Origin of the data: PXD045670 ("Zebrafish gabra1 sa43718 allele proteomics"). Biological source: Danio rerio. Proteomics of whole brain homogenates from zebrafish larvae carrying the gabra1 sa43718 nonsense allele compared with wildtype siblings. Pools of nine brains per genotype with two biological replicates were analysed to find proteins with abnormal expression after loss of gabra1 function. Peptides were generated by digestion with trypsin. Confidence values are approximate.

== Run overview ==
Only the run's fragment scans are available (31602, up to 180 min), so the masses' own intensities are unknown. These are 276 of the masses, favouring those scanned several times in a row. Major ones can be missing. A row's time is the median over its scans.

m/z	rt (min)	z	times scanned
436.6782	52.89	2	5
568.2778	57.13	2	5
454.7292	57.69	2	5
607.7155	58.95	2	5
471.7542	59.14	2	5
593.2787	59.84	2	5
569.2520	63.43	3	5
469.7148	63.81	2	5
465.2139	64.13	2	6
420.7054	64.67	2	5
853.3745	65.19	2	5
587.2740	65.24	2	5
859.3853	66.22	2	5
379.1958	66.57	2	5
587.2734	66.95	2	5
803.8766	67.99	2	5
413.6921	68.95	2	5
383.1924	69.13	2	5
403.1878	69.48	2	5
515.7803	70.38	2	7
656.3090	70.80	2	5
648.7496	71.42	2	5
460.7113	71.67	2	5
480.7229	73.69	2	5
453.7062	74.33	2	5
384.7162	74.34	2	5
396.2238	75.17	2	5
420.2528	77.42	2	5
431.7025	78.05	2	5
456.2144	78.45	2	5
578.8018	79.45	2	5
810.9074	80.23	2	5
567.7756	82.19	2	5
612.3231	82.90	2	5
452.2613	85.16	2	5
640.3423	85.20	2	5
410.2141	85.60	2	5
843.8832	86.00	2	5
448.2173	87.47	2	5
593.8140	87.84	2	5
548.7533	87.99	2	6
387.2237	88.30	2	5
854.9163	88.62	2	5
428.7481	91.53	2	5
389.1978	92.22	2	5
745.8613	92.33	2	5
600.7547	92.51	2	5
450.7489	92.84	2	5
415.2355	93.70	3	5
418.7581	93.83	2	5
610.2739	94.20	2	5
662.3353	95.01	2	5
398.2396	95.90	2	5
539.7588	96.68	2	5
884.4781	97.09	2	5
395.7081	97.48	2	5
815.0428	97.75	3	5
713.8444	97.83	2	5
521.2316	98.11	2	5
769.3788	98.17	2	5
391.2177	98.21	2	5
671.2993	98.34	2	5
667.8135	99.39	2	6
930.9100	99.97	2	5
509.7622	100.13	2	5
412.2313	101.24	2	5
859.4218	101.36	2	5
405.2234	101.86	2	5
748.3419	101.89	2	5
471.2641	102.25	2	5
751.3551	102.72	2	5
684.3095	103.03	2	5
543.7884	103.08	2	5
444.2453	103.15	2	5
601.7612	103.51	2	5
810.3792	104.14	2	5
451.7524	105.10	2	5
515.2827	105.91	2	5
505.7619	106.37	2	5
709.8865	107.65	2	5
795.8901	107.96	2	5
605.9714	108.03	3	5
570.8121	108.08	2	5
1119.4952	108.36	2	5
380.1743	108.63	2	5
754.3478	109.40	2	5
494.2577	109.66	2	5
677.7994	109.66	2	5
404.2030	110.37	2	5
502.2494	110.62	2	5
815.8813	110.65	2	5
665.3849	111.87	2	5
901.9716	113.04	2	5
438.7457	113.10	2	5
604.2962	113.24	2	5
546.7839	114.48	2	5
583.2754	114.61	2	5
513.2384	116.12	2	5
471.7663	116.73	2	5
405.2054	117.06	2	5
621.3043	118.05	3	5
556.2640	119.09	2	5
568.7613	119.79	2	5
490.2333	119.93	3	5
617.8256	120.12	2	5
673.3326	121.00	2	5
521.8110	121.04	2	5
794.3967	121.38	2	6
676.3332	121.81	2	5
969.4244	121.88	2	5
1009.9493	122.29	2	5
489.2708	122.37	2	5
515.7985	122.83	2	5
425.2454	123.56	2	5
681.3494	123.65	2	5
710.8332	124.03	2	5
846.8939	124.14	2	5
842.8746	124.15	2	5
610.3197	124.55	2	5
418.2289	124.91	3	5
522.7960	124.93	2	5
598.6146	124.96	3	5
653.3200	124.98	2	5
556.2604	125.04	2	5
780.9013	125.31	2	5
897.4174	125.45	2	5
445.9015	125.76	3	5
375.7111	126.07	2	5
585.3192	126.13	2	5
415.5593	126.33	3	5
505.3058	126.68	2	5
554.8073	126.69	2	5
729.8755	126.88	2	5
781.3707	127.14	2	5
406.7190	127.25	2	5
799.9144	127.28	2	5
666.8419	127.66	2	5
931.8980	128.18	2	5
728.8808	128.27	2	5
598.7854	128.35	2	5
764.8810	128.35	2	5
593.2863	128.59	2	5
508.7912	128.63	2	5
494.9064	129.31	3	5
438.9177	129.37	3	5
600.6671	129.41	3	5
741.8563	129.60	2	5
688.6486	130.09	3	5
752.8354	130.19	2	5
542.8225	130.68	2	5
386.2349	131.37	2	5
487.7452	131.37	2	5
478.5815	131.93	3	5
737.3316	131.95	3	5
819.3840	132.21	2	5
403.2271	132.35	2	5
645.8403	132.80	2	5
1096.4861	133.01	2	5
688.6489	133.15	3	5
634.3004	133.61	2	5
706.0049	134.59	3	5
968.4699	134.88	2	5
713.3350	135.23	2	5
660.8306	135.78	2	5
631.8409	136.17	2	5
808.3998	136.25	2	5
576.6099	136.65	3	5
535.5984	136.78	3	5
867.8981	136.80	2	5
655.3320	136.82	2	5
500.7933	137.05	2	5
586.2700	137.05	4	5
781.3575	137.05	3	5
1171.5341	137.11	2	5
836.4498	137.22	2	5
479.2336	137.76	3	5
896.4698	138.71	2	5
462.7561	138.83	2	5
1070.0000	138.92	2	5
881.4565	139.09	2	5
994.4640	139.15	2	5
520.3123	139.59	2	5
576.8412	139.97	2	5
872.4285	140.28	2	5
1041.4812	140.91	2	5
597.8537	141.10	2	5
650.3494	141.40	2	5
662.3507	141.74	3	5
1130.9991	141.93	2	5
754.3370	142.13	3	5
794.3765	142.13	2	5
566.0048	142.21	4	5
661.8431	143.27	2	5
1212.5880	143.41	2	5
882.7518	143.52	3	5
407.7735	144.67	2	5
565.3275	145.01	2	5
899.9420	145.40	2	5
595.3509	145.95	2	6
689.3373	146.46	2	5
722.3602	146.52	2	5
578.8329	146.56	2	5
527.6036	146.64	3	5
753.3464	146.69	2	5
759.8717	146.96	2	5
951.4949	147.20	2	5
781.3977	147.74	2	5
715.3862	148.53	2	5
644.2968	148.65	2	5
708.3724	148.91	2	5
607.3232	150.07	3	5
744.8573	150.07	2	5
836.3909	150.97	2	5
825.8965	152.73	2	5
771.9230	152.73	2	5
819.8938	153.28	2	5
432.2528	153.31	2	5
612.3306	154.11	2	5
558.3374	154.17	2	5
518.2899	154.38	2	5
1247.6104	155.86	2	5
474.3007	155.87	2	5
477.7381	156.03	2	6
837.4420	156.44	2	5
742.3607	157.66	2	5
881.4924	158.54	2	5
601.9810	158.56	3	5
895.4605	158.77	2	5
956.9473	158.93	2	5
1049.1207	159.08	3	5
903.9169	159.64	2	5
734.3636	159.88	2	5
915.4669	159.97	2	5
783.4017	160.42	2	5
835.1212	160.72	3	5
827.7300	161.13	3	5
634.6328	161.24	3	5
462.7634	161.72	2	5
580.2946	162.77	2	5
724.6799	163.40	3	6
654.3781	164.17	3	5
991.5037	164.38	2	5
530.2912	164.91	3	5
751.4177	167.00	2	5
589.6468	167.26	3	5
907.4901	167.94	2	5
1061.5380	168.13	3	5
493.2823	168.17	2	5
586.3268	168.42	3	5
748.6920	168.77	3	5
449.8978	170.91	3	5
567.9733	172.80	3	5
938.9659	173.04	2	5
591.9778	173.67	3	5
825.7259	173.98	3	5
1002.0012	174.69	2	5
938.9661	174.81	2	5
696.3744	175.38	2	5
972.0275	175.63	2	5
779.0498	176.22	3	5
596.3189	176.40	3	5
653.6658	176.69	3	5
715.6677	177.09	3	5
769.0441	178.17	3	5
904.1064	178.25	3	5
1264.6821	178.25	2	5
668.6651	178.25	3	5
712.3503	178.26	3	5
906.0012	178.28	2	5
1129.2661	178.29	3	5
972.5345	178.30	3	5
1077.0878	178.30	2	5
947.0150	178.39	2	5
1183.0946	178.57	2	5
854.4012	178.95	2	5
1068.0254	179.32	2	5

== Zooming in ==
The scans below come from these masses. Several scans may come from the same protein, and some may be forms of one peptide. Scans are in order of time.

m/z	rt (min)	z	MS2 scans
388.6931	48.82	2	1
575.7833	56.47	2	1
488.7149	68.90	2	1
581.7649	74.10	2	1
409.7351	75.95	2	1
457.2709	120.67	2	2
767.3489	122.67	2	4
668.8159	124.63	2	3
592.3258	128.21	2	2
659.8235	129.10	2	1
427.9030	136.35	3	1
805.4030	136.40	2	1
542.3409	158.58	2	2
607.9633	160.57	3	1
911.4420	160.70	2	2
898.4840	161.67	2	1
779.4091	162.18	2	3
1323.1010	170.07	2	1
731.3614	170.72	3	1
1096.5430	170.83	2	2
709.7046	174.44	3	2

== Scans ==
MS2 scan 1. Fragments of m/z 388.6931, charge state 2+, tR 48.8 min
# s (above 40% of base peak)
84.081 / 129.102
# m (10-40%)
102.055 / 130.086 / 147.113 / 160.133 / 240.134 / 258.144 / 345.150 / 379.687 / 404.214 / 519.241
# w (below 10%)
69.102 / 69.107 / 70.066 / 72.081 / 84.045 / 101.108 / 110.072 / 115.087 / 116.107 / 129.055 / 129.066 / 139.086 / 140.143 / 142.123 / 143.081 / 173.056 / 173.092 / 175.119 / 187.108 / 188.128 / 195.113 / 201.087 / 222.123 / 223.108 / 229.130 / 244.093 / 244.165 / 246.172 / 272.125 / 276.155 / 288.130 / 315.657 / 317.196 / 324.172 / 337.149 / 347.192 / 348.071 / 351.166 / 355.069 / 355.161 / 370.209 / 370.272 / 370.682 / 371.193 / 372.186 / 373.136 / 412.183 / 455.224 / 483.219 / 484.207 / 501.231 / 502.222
ID: EKDGAEK, 95%
Fragment annotation: 84.045 (E-H2O immonium), 84.081 (K-NH3 immonium), 101.108 (K immonium), 102.055 (a1), 129.102 (y1-H2O), 130.086 (y1-NH3), 147.113 (y1), 240.134 (b2-H2O), 244.093 (internal-DGA), 258.144 (b2), 276.155 (y2), 315.657 (y6-NH3++), 324.172 (y6++), 347.192 (y3), 355.161 (b3-H2O), 372.186 (internal-KDGA), 373.136 (internal-DGAE), 379.687 (p-H2O++), 404.214 (y4), 412.183 (b4-H2O), 483.219 (b5-H2O), 484.207 (b5-NH3), 501.231 (b5), 519.241 (y5)

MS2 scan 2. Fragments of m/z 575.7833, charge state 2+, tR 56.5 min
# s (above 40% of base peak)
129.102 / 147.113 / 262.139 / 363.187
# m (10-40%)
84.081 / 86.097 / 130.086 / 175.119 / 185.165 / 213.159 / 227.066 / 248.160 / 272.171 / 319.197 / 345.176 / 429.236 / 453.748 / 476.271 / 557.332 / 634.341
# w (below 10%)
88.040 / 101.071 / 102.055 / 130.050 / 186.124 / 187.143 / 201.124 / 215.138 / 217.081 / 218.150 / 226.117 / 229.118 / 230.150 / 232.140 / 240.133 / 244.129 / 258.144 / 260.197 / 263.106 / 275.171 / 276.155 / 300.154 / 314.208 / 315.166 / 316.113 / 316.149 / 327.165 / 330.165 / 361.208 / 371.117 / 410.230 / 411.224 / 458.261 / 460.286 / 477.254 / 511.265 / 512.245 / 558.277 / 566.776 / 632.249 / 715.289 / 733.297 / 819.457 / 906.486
ID: (ac)-SDSGKDTVATK, 99%
Fragment annotation: 84.081 (K-NH3 immonium), 88.040 (D immonium), 102.055 (a1), 129.102 (y1-H2O), 130.050 (b1), 130.086 (y1-NH3), 147.113 (y1), 217.081 (a2), 227.066 (b2-H2O), 230.150 (y2-H2O), 248.160 (y2), 316.149 (internal-DTV), 319.197 (y3), 327.165 (internal-KDT-H2O), 345.176 (internal-KDT), 371.117 (b4-H2O), 410.230 (y8++), 453.748 (y9++), 511.265 (y10++), 566.776 (p-H2O++), 632.249 (b6), 634.341 (y6), 715.289 (b7-H2O), 733.297 (b7), 819.457 (y8), 906.486 (y9)

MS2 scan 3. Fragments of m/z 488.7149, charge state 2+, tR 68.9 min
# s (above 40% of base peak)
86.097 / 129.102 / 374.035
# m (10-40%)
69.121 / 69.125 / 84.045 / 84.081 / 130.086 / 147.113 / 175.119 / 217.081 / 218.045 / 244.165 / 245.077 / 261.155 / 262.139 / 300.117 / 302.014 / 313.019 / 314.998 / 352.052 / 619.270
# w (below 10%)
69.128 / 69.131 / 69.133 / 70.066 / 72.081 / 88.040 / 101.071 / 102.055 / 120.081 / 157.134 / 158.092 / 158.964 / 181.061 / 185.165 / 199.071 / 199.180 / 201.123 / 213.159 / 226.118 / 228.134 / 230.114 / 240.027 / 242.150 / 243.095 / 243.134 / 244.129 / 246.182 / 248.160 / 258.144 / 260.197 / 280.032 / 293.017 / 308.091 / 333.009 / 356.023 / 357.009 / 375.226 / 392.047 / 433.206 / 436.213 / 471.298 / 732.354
ID: DELGEGDNK, 99%
Fragment annotation: 84.045 (E-H2O immonium), 84.081 (K-NH3 immonium), 86.097 (L/I immonium), 88.040 (a1), 102.055 (E immonium), 129.102 (y1-H2O), 130.086 (y1-NH3), 147.113 (y1), 217.081 (a2), 244.129 (y2-NH3), 245.077 (b2), 261.155 (y2), 433.206 (y4), 619.270 (y6), 732.354 (y7)

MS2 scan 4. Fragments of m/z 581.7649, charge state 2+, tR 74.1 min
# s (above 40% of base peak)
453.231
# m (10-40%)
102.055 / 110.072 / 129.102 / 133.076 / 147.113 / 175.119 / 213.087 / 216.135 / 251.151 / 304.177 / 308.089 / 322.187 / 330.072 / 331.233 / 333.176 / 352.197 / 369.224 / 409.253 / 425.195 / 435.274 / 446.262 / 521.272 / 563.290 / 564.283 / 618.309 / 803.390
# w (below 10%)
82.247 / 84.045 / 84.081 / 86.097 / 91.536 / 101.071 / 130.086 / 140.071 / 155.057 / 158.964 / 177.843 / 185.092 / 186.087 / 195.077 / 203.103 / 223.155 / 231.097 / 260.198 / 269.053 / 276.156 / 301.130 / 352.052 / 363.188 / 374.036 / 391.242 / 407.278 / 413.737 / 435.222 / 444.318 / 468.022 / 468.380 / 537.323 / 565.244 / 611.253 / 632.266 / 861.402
ID: ETEGQGDLGEK, 99%
Fragment annotation: 84.045 (E-H2O immonium), 84.081 (K-NH3 immonium), 86.097 (L/I immonium), 101.071 (Q immonium), 102.055 (a1), 129.102 (y1-H2O), 130.086 (y1-NH3), 147.113 (y1), 203.103 (a2), 213.087 (b2-H2O), 231.097 (b2), 276.156 (y2), 333.176 (y3), 446.262 (y4), 618.309 (y6), 803.390 (y8)

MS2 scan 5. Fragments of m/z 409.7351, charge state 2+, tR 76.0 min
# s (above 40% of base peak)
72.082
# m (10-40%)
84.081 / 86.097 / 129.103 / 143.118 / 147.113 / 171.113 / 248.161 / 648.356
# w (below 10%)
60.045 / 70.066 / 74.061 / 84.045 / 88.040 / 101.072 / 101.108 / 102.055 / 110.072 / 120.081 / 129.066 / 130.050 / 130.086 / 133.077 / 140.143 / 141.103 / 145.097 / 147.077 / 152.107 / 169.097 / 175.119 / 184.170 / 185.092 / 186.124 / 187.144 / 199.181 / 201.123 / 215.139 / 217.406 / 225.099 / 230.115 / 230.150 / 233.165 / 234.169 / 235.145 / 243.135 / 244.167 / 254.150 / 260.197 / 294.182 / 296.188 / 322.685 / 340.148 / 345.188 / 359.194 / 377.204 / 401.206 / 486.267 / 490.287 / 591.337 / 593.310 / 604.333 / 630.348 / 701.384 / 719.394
ID: VAGTLETK, 99%
Fragment annotation: 72.082 (V immonium), 74.061 (T immonium), 84.045 (E-H2O immonium), 84.081 (K-NH3 immonium), 86.097 (L/I immonium), 101.072 (internal-AG-CO), 101.108 (K immonium), 102.055 (E immonium), 129.066 (internal-AG), 129.103 (y1-H2O), 130.086 (y1-NH3), 143.118 (a2), 147.113 (y1), 171.113 (b2), 187.144 (internal-TL-CO), 215.139 (internal-TL), 230.115 (internal-AGT), 230.150 (y2-H2O), 243.135 (internal-LE), 248.161 (y2), 359.194 (y3-H2O), 377.204 (y3), 401.206 (internal-GTLE), 490.287 (y4), 591.337 (y5), 630.348 (y6-H2O), 648.356 (y6), 701.384 (y7-H2O), 719.394 (y7)

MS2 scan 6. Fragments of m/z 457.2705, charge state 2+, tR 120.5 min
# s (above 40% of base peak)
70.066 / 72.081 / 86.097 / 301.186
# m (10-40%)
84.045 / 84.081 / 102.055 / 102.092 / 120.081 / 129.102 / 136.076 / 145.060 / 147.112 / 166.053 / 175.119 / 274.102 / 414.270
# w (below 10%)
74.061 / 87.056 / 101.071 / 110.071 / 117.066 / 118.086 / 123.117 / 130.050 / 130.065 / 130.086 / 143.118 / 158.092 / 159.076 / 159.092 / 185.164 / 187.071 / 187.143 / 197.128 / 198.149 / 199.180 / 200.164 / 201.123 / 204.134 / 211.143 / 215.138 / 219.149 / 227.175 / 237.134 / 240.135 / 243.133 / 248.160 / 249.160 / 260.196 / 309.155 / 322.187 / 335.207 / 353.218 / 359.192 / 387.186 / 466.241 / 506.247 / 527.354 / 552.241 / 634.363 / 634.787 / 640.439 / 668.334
ID: SGEIIIPGK, 99%
Fragment annotation: 70.066 (P immonium), 84.045 (E-H2O immonium), 84.081 (K-NH3 immonium), 86.097 (L/I immonium), 102.055 (E immonium), 117.066 (a2), 129.102 (y1-H2O), 130.086 (y1-NH3), 145.060 (b2), 147.112 (y1), 159.076 (internal-GE-CO), 187.071 (internal-GE), 199.180 (internal-II-CO), 204.134 (y2), 211.143 (internal-IP), 215.138 (internal-EI-CO), 227.175 (internal-II), 243.133 (internal-EI), 274.102 (b3), 301.186 (y3), 359.192 (a4), 387.186 (b4), 414.270 (y4), 527.354 (y5), 640.439 (y6)

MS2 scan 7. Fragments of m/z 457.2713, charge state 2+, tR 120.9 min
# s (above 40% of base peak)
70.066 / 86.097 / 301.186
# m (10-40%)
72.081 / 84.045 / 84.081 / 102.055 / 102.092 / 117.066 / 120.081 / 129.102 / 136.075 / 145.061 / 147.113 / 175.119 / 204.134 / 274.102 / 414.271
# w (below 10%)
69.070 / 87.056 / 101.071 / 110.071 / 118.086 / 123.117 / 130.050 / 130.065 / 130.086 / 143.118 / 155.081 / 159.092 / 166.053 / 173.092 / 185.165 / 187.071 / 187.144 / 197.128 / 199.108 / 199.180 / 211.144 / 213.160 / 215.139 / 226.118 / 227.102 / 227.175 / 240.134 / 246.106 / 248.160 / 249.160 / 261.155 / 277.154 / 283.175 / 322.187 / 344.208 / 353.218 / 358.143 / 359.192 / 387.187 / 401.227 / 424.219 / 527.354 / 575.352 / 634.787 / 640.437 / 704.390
The same precursor as scan 6 and at about the same time. The peaks in common include scan 6's b3, b4, y1, y2, y3, y4, y5 and y6.
ID: SGEIIIPGK, 99%
Fragment annotation: 70.066 (P immonium), 84.045 (E-H2O immonium), 84.081 (K-NH3 immonium), 86.097 (L/I immonium), 102.055 (E immonium), 117.066 (a2), 129.102 (y1-H2O), 130.086 (y1-NH3), 145.061 (b2), 147.113 (y1), 155.081 (internal-PG), 187.071 (internal-GE), 199.180 (internal-II-CO), 204.134 (y2), 211.144 (internal-IP), 227.175 (internal-II), 246.106 (a3), 274.102 (b3), 283.175 (y3-H2O), 301.186 (y3), 359.192 (a4), 387.187 (b4), 414.271 (y4), 527.354 (y5), 640.437 (y6)

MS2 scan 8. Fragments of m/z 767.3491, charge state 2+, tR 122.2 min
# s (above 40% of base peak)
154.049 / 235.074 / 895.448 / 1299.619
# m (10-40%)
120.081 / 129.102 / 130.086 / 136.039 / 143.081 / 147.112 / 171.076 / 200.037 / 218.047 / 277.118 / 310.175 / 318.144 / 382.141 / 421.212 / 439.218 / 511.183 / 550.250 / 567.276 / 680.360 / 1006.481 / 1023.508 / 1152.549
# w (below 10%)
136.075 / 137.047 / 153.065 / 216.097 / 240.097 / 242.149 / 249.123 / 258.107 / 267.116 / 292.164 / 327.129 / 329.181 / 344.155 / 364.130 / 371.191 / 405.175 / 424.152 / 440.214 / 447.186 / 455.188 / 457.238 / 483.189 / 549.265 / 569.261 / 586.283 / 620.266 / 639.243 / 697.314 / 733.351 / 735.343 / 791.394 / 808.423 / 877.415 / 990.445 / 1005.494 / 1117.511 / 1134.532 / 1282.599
ID: not identified

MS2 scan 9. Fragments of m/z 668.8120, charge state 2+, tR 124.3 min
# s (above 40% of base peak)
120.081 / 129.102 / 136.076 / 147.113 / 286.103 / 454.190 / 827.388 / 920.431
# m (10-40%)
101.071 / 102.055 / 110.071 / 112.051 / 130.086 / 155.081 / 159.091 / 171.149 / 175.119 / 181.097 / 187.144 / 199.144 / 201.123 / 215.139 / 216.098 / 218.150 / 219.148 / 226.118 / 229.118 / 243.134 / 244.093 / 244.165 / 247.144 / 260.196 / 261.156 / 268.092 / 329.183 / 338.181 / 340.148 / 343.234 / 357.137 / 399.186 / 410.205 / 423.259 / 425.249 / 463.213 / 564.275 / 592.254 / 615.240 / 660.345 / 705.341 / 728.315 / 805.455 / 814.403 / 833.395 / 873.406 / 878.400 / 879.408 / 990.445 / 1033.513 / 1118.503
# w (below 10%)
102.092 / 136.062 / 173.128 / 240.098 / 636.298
ID: DSTISQLEDSNK, 90%
Fragment annotation: 101.071 (Q immonium), 102.055 (E immonium), 129.102 (y1-H2O), 130.086 (y1-NH3), 147.113 (y1), 261.156 (y2), 286.103 (b3-H2O), 329.183 (internal-ISQ), 399.186 (b4-H2O), 463.213 (y4), 592.254 (y5), 705.341 (y6), 833.395 (y7), 920.431 (y8), 1033.513 (y9)

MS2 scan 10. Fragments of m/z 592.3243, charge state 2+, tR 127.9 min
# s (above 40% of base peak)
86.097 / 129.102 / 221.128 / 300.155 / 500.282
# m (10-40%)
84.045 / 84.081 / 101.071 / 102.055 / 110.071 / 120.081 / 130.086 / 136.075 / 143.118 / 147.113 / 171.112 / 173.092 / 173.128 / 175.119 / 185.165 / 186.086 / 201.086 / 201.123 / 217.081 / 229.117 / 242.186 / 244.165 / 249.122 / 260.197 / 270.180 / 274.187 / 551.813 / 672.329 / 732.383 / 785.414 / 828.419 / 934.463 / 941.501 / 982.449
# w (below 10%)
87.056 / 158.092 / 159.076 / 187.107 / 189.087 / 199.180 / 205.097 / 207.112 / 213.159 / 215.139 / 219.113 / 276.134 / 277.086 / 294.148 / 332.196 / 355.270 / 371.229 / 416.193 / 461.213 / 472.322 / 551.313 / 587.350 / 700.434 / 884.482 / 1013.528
ID: VAEVLGDPEVR, 90%
Fragment annotation: 84.045 (E-H2O immonium), 86.097 (L/I immonium), 102.055 (E immonium), 143.118 (a2), 158.092 (y1-NH3), 171.112 (b2), 175.119 (y1), 270.180 (internal-VLG), 274.187 (y2), 300.155 (b3), 500.282 (y4), 551.313 (b6-H2O), 672.329 (y6), 785.414 (y7), 884.482 (y8), 1013.528 (y9)

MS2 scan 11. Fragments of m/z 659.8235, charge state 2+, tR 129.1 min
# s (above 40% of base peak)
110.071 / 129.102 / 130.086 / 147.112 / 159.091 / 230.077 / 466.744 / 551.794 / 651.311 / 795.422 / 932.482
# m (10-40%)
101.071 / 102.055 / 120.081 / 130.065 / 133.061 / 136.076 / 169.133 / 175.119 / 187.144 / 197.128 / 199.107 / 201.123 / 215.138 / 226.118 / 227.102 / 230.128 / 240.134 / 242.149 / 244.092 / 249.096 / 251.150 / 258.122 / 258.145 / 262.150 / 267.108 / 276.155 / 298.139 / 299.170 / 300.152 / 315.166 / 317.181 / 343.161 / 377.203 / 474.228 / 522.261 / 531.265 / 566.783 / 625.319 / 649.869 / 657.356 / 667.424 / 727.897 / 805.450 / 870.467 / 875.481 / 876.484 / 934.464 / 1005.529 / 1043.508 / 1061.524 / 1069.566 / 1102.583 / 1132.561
ID: WAEHGLTFTEK, 99%
Fragment annotation: 102.055 (E immonium), 110.071 (H immonium), 120.081 (F immonium), 129.102 (y1-H2O), 130.086 (y1-NH3), 147.112 (y1), 159.091 (W immonium), 187.144 (internal-LT-CO), 197.128 (internal-LT-H2O), 215.138 (internal-LT), 230.128 (a2), 249.096 (internal-EH-H2O), 258.122 (b2), 258.145 (y2-H2O), 267.108 (internal-EH), 276.155 (y2), 377.203 (y3), 466.744 (y8++), 531.265 (y9++), 566.783 (y10++), 625.319 (y5), 651.311 (p-NH3++), 795.422 (y7), 932.482 (y8), 1061.524 (y9), 1132.561 (y10)

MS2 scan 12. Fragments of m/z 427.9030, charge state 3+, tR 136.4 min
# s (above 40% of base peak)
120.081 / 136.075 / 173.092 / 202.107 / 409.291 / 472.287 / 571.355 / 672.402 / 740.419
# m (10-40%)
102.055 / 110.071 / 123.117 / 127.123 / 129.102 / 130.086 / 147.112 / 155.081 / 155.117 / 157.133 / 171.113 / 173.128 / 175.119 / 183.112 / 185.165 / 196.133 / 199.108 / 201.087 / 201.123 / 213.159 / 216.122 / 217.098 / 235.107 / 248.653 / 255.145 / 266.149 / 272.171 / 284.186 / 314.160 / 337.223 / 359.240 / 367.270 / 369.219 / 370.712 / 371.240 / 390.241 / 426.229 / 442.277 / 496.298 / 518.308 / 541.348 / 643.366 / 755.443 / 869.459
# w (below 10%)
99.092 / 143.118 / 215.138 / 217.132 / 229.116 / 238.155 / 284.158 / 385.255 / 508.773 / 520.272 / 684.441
ID: no reliable match

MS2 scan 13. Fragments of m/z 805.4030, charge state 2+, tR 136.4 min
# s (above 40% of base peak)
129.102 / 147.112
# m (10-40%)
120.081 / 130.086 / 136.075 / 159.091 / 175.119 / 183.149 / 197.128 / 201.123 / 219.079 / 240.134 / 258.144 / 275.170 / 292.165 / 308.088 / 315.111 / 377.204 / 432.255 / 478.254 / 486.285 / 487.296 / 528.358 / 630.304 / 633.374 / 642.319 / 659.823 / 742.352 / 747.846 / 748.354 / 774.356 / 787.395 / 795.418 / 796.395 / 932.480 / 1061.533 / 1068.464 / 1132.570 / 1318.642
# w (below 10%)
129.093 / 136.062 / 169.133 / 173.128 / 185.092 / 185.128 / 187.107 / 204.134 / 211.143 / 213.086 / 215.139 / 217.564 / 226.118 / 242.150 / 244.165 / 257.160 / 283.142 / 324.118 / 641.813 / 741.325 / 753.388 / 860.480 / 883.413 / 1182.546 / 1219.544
Relative to scan 11, the neutral mass is about 291.16 Da heavier. Recurring here: scan 11's y1, y3, y7, y8, y9 and y10.
ID: YKWAEHGLTFTEK, 99%
Fragment annotation: 120.081 (F immonium), 129.102 (y1-H2O), 130.086 (y1-NH3), 136.075 (Y immonium), 147.112 (y1), 159.091 (W immonium), 258.144 (y2-H2O), 292.165 (b2), 377.204 (y3), 659.823 (y11++), 795.418 (y7), 796.395 (p-H2O++), 932.480 (y8), 1061.533 (y9), 1132.570 (y10), 1318.642 (y11)

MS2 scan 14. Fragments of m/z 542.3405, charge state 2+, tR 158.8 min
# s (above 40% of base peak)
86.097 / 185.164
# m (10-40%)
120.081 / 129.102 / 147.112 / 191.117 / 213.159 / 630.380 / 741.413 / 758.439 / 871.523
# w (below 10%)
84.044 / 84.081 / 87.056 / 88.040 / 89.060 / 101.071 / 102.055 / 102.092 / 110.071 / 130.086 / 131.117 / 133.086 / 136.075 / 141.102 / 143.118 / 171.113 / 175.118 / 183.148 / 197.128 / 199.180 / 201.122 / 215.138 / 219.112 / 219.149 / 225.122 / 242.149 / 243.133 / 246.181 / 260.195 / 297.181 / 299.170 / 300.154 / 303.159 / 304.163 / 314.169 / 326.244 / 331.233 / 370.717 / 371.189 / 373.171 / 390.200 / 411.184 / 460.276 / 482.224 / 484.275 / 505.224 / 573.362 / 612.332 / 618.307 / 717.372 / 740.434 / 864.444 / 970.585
ID: LVIQGLEALK, 99%
Fragment annotation: 84.044 (E-H2O immonium), 84.081 (K-NH3 immonium), 86.097 (L/I immonium), 101.071 (Q immonium), 102.055 (E immonium), 129.102 (y1-H2O), 130.086 (y1-NH3), 143.118 (internal-GL-CO), 147.112 (y1), 171.113 (internal-GL), 185.164 (a2), 213.159 (b2), 215.138 (internal-LE-CO), 225.122 (internal-LE-H2O), 242.149 (internal-IQ), 243.133 (internal-LE), 260.195 (y2), 299.170 (internal-IQG), 300.154 (internal-GLE), 314.169 (internal-LEA), 326.244 (b3), 331.233 (y3), 370.717 (y7-H2O++), 371.189 (internal-GLEA), 460.276 (y4), 573.362 (y5), 630.380 (y6), 740.434 (y7-H2O), 741.413 (y7-NH3), 758.439 (y7), 871.523 (y8), 970.585 (y9)

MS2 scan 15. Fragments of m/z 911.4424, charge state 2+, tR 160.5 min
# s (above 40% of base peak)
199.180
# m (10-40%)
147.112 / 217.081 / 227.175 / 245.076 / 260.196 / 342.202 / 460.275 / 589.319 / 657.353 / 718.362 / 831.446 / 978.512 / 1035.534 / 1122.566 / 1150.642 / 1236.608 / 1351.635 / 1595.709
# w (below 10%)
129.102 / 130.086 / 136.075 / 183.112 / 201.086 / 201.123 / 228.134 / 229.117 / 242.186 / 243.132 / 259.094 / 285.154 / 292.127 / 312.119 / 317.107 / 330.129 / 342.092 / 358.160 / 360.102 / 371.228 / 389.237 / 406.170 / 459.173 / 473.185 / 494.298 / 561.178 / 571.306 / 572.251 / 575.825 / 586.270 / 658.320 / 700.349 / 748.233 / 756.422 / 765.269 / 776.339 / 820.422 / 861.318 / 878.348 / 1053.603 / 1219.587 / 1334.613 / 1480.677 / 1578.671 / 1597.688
ID: IIDEDNSGFIEEAELK, 99%
Fragment annotation: 129.102 (y1-H2O), 130.086 (y1-NH3), 147.112 (y1), 199.180 (a2), 201.086 (internal-EA), 201.123 (internal-ID-CO), 217.081 (internal-DE-CO), 227.175 (b2), 229.117 (internal-ID), 242.186 (y2-H2O), 243.132 (internal-IE), 245.076 (internal-DE), 259.094 (internal-EE), 260.196 (y2), 292.127 (internal-SGF), 312.119 (internal-EEA-H2O), 317.107 (internal-DNS), 330.129 (internal-EEA), 342.092 (internal-DED-H2O), 342.202 (b3), 358.160 (internal-IDE), 360.102 (internal-DED), 371.228 (y3-H2O), 389.237 (y3), 406.170 (internal-NSGF), 459.173 (internal-EEAE), 460.275 (y4), 473.185 (internal-IDED), 571.306 (y5-H2O), 586.270 (b5), 589.319 (y5), 700.349 (y6-H2O), 718.362 (y6), 831.446 (y7), 978.512 (y8), 1035.534 (y9), 1122.566 (y10), 1219.587 (y11-NH3), 1236.608 (y11), 1334.613 (y12-NH3), 1351.635 (y12), 1480.677 (y13), 1578.671 (y14-NH3), 1595.709 (y14)

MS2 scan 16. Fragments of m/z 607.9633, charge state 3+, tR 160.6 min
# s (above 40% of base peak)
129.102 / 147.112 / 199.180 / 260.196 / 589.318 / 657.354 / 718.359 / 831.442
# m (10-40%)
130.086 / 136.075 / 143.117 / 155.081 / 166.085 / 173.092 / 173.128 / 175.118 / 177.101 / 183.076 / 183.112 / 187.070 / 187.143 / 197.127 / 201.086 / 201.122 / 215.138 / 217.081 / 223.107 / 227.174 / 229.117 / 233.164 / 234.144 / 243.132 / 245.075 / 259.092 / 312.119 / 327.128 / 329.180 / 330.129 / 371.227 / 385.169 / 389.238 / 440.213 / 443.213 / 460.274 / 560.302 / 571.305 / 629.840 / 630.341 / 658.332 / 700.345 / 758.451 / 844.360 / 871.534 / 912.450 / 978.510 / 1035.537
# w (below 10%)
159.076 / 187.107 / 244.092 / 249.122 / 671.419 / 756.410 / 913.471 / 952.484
The same neutral mass as scan 15, at another charge and at about the same time. Recurring here: that scan's y2, y3, y4, y5, y6, y7, y8 and y9.
ID: IIDEDNSGFIEEAELK, 99%
Fragment annotation: 129.102 (y1-H2O), 130.086 (y1-NH3), 147.112 (y1), 173.092 (internal-EA-CO), 183.076 (internal-EA-H2O), 199.180 (a2), 201.086 (internal-EA), 201.122 (internal-ID-CO), 215.138 (internal-IE-CO), 217.081 (internal-DE-CO), 227.174 (b2), 229.117 (internal-ID), 243.132 (internal-IE), 245.075 (internal-DE), 259.092 (internal-EE), 260.196 (y2), 312.119 (internal-EEA-H2O), 330.129 (internal-EEA), 371.227 (y3-H2O), 389.238 (y3), 443.213 (internal-IEEA), 460.274 (y4), 571.305 (y5-H2O), 589.318 (y5), 700.345 (y6-H2O), 718.359 (y6), 831.442 (y7), 844.360 (b8), 978.510 (y8), 1035.537 (y9)

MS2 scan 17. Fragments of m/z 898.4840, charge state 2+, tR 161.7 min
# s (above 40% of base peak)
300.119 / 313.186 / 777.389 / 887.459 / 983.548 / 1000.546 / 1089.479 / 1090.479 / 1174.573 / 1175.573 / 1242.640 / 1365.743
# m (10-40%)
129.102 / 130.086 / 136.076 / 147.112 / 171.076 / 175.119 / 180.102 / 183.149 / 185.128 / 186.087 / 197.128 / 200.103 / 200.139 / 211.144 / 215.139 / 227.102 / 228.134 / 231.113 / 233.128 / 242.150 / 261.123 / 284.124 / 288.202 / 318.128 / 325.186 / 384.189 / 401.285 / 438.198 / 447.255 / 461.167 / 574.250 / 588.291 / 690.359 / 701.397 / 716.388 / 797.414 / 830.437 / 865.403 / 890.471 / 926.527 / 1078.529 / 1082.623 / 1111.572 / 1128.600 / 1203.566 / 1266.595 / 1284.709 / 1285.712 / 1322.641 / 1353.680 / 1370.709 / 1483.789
ID: IAQLQNQLGEANDLLR, 99%
Fragment annotation: 175.119 (y1), 185.128 (b2), 288.202 (y2), 313.186 (b3), 401.285 (y3), 701.397 (y6), 797.414 (y14-H2O++), 830.437 (y7), 887.459 (y8), 1000.546 (y9), 1111.572 (y10-NH3), 1128.600 (y10), 1242.640 (y11), 1353.680 (y12-NH3), 1370.709 (y12), 1483.789 (y13)

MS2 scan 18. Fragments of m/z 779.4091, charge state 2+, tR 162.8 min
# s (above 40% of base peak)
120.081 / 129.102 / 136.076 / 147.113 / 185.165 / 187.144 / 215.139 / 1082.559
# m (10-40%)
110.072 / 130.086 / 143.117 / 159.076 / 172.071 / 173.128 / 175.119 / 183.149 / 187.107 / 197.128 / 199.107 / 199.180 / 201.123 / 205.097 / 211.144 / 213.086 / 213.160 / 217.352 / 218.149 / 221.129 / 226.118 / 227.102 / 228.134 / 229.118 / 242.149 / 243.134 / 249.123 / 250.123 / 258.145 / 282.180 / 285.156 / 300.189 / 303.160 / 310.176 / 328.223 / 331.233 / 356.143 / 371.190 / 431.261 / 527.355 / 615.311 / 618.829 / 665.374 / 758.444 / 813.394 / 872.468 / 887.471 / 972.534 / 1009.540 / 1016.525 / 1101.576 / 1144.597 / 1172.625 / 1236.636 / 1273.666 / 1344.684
ID: NGLTAEEDALNVIAK, 98%
Fragment annotation: 129.102 (y1-H2O), 130.086 (y1-NH3), 147.113 (y1), 172.071 (b2), 201.123 (y2-NH3), 218.149 (y2), 285.156 (b3), 331.233 (y3), 972.534 (y9), 1101.576 (y10), 1172.625 (y11), 1273.666 (y12)

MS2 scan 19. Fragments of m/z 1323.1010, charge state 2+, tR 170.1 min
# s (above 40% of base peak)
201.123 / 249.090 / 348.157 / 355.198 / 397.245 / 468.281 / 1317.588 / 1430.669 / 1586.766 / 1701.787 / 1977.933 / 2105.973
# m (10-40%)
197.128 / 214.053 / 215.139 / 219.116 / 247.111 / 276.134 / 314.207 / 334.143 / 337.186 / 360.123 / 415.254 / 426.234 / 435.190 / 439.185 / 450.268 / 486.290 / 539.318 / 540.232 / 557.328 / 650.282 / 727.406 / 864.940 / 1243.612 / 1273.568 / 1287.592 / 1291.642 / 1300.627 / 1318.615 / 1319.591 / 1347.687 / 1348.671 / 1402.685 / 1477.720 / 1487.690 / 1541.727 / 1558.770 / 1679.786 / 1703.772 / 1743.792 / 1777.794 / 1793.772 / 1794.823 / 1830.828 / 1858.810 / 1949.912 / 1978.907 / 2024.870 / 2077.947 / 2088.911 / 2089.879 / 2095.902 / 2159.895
ID: SLLTAADDDSDGRIGVDEFQTM(ox)VSS, 99%
Fragment annotation: 197.128 (internal-LT-H2O), 201.123 (b2), 215.139 (internal-LT), 219.116 (internal-M(ox)V-CO), 247.111 (internal-M(ox)V), 249.090 (internal-TM(ox)), 276.134 (internal-FQ), 314.207 (b3), 334.143 (internal-M(ox)VS), 348.157 (internal-TM(ox)V), 397.245 (b4-H2O), 415.254 (b4), 435.190 (internal-TM(ox)VS), 439.185 (y4), 468.281 (b5-H2O), 486.290 (b5), 539.318 (b6-H2O), 540.232 (y5), 557.328 (b6), 650.282 (y6-H2O), 1317.588 (b13), 1402.685 (a14), 1430.669 (b14), 1477.720 (y14-CH4SO), 1487.690 (b15), 1541.727 (y14), 1558.770 (a16), 1586.766 (b16), 1679.786 (y16-CH4SO), 1701.787 (b17), 1743.792 (y16), 1830.828 (b18), 1858.810 (y17), 2024.870 (y19-CH4SO), 2088.911 (b20-NH3), 2095.902 (y20-CH4SO), 2105.973 (b20), 2159.895 (y20)

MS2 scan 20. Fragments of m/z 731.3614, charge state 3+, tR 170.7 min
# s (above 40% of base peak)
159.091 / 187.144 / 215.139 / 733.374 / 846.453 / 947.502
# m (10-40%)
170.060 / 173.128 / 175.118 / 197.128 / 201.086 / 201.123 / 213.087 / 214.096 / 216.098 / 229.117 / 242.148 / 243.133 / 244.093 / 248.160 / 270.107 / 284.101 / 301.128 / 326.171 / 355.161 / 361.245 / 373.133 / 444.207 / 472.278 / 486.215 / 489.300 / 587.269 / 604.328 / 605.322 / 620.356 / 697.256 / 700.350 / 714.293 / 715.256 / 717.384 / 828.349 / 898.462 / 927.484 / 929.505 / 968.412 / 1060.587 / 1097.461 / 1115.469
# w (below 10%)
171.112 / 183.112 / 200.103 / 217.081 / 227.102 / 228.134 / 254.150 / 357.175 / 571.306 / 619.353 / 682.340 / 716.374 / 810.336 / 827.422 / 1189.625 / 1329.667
ID: WNTDNTLGTEITLEDQLTK, 99%
Fragment annotation: 159.091 (W immonium), 171.112 (internal-LG), 187.144 (internal-TL-CO), 197.128 (internal-TL-H2O), 215.139 (internal-TL), 216.098 (internal-NT), 217.081 (internal-TD), 242.148 (internal-QL), 243.133 (internal-EI), 244.093 (internal-DQ), 248.160 (y2), 284.101 (b2-NH3), 301.128 (b2), 357.175 (internal-DQL), 361.245 (y3), 373.133 (internal-EDQ), 444.207 (internal-DNTL), 472.278 (y4-NH3), 486.215 (internal-LEDQ), 489.300 (y4), 604.328 (y5), 733.374 (y6), 828.349 (b7-NH3), 846.453 (y7), 947.502 (y8), 1060.587 (y9), 1115.469 (b10-NH3), 1189.625 (y10)

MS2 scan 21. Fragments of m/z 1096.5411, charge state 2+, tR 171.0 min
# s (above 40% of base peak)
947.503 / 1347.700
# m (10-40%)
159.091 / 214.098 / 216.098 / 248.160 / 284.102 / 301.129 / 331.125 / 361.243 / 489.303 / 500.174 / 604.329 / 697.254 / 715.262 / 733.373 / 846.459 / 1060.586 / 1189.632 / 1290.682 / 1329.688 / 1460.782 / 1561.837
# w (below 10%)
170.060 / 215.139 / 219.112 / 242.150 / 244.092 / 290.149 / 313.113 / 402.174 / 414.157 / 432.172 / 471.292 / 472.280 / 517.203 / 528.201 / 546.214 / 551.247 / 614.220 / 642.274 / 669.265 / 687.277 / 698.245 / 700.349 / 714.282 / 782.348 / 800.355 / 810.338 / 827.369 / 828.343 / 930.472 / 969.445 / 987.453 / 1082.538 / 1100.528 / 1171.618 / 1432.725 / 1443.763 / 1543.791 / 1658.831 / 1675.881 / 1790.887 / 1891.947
The same neutral mass as scan 20, in a different charge state and at about the same time. Recurring here: scan 20's y3, y4, y5, y6, y7, y8, y9 and y10.
ID: WNTDNTLGTEITLEDQLTK, 99%
Fragment annotation: 159.091 (W immonium), 215.139 (internal-TL), 216.098 (internal-NT), 242.150 (internal-QL), 244.092 (internal-DQ), 248.160 (y2), 284.102 (b2-NH3), 301.129 (b2), 313.113 (internal-NTD-H2O), 331.125 (internal-NTD), 361.243 (y3), 402.174 (b3), 432.172 (internal-TDNT), 471.292 (y4-H2O), 472.280 (y4-NH3), 489.303 (y4), 500.174 (b4-NH3), 517.203 (b4), 604.329 (y5), 614.220 (b5-NH3), 714.282 (b6-H2O), 715.262 (b6-NH3), 733.373 (y6), 827.369 (b7-H2O), 828.343 (b7-NH3), 846.459 (y7), 930.472 (y8-NH3), 947.503 (y8), 1060.586 (y9), 1171.618 (y10-H2O), 1189.632 (y10), 1290.682 (y11), 1329.688 (y12-H2O), 1347.700 (y12), 1443.763 (y13-NH3), 1460.782 (y13), 1561.837 (y14), 1658.831 (y15-NH3), 1675.881 (y15), 1790.887 (y16), 1891.947 (y17)

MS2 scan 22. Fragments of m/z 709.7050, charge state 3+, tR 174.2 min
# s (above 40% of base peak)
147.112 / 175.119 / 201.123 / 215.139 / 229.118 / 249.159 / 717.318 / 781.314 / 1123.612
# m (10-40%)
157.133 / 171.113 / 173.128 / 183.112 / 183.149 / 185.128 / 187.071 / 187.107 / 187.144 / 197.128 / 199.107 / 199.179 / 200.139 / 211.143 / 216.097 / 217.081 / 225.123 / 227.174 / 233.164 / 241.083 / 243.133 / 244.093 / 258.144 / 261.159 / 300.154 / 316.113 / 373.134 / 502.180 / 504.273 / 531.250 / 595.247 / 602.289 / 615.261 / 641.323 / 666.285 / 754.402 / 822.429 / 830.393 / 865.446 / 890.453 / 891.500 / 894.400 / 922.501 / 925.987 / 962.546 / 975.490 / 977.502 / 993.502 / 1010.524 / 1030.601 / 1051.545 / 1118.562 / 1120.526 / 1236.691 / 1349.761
ID: YLNEEELIIQQLHDLEK, 99%
Fragment annotation: 147.112 (y1), 249.159 (a2), 258.144 (y2-H2O), 373.134 (internal-NEE), 502.180 (internal-NEEE), 504.273 (y4), 641.323 (y5), 754.402 (y6), 865.446 (y7-NH3), 925.987 (y15++), 993.502 (y8-NH3), 1010.524 (y8), 1123.612 (y9), 1236.691 (y10), 1349.761 (y11)

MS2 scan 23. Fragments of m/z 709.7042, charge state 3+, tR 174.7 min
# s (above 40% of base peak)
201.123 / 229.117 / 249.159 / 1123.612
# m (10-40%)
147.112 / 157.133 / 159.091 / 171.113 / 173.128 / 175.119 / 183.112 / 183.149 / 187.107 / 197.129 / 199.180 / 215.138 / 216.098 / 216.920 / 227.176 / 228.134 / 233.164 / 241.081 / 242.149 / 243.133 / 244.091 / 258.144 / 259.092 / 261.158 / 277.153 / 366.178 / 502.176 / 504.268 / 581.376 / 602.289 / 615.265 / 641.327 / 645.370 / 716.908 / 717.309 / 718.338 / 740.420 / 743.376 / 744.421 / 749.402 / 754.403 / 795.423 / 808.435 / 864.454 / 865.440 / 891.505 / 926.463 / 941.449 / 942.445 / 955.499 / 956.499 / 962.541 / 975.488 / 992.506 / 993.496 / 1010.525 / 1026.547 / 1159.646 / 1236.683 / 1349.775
The same precursor as scan 22 and at about the same time. Shared peaks include that scan's y1, y4, y5, y6, y8, y9, y10 and y11.
ID: YLNEEELIIQQLHDLEK, 99%
Fragment annotation: 147.112 (y1), 249.159 (a2), 258.144 (y2-H2O), 277.153 (b2), 366.178 (internal-LHD), 502.176 (internal-NEEE), 504.268 (y4), 641.327 (y5), 754.403 (y6), 795.423 (y13-H2O++), 864.454 (y7-H2O), 865.440 (y7-NH3), 926.463 (b15++), 992.506 (y8-H2O), 993.496 (y8-NH3), 1010.525 (y8), 1123.612 (y9), 1236.683 (y10), 1349.775 (y11)

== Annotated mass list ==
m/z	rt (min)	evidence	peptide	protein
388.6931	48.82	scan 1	EKDGAEK	hmga1a
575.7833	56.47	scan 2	(ac)-SDSGKDTVATK	hmga1a
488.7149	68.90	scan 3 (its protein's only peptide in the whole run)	DELGEGDNK	chd4b (rests on one peptide)
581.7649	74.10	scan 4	ETEGQGDLGEK	klc1a
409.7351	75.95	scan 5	VAGTLETK	vdac1
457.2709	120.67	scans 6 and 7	SGEIIIPGK	srcin1a
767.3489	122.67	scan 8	unlabelled	-
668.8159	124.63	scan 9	DSTISQLEDSNK	rock1
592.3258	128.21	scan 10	VAEVLGDPEVR	klc1a
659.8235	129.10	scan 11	WAEHGLTFTEK	vdac1
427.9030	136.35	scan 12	unlabelled	-
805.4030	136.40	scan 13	YKWAEHGLTFTEK	vdac1
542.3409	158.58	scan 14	LVIQGLEALK	a variant or close relative of klc1a
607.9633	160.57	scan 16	IIDEDNSGFIEEAELK	pvalb9
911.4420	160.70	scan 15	IIDEDNSGFIEEAELK	pvalb9
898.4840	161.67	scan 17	IAQLQNQLGEANDLLR	rock1
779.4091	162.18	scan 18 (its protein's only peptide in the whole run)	NGLTAEEDALNVIAK	lrrfip1a (rests on one peptide)
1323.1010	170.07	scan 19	SLLTAADDDSDGRIGVDEFQTM(ox)VSS	pvalb9
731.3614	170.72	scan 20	WNTDNTLGTEITLEDQLTK	vdac1
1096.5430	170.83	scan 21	WNTDNTLGTEITLEDQLTK	vdac1
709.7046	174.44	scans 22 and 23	YLNEEELIIQQLHDLEK	srcin1a

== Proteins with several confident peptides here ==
- Scans 1 and 2: 2 peptides of High mobility group protein HMG-I/HMG-Y (hmga1a, Q6NV11). These scans cover residues 2-19 of its 101 residues.
- Scans 4, 10 and 14: 3 peptides of Kinesin light chain (klc1a, A0A8M2B3J0) or of its close relatives.
- Scans 5, 11, 13, 20 and 21: 4 peptides of Non-selective voltage-gated ion channel VDAC1 (vdac1, Q6NWC1). These scans cover residues 54-93 of its 283 residues.
- Scans 6, 7, 22 and 23: 2 peptides of SRC kinase signaling inhibitor 1 isoform X1 (srcin1a, A0AC58J2Z9). These scans cover residues 746-762 and 1088-1096 of its 1464 residues.
- Scans 9 and 17: 2 peptides of Rho-associated protein kinase (rock1, A0A8M9PRV2). These scans cover residues 540-555 and 938-949 of its 1375 residues.
- Scans 15, 16 and 19: 2 peptides of Parvalbumin (pvalb9, Q800A1). These scans cover residues 50-65 and 85-109 of its 109 residues.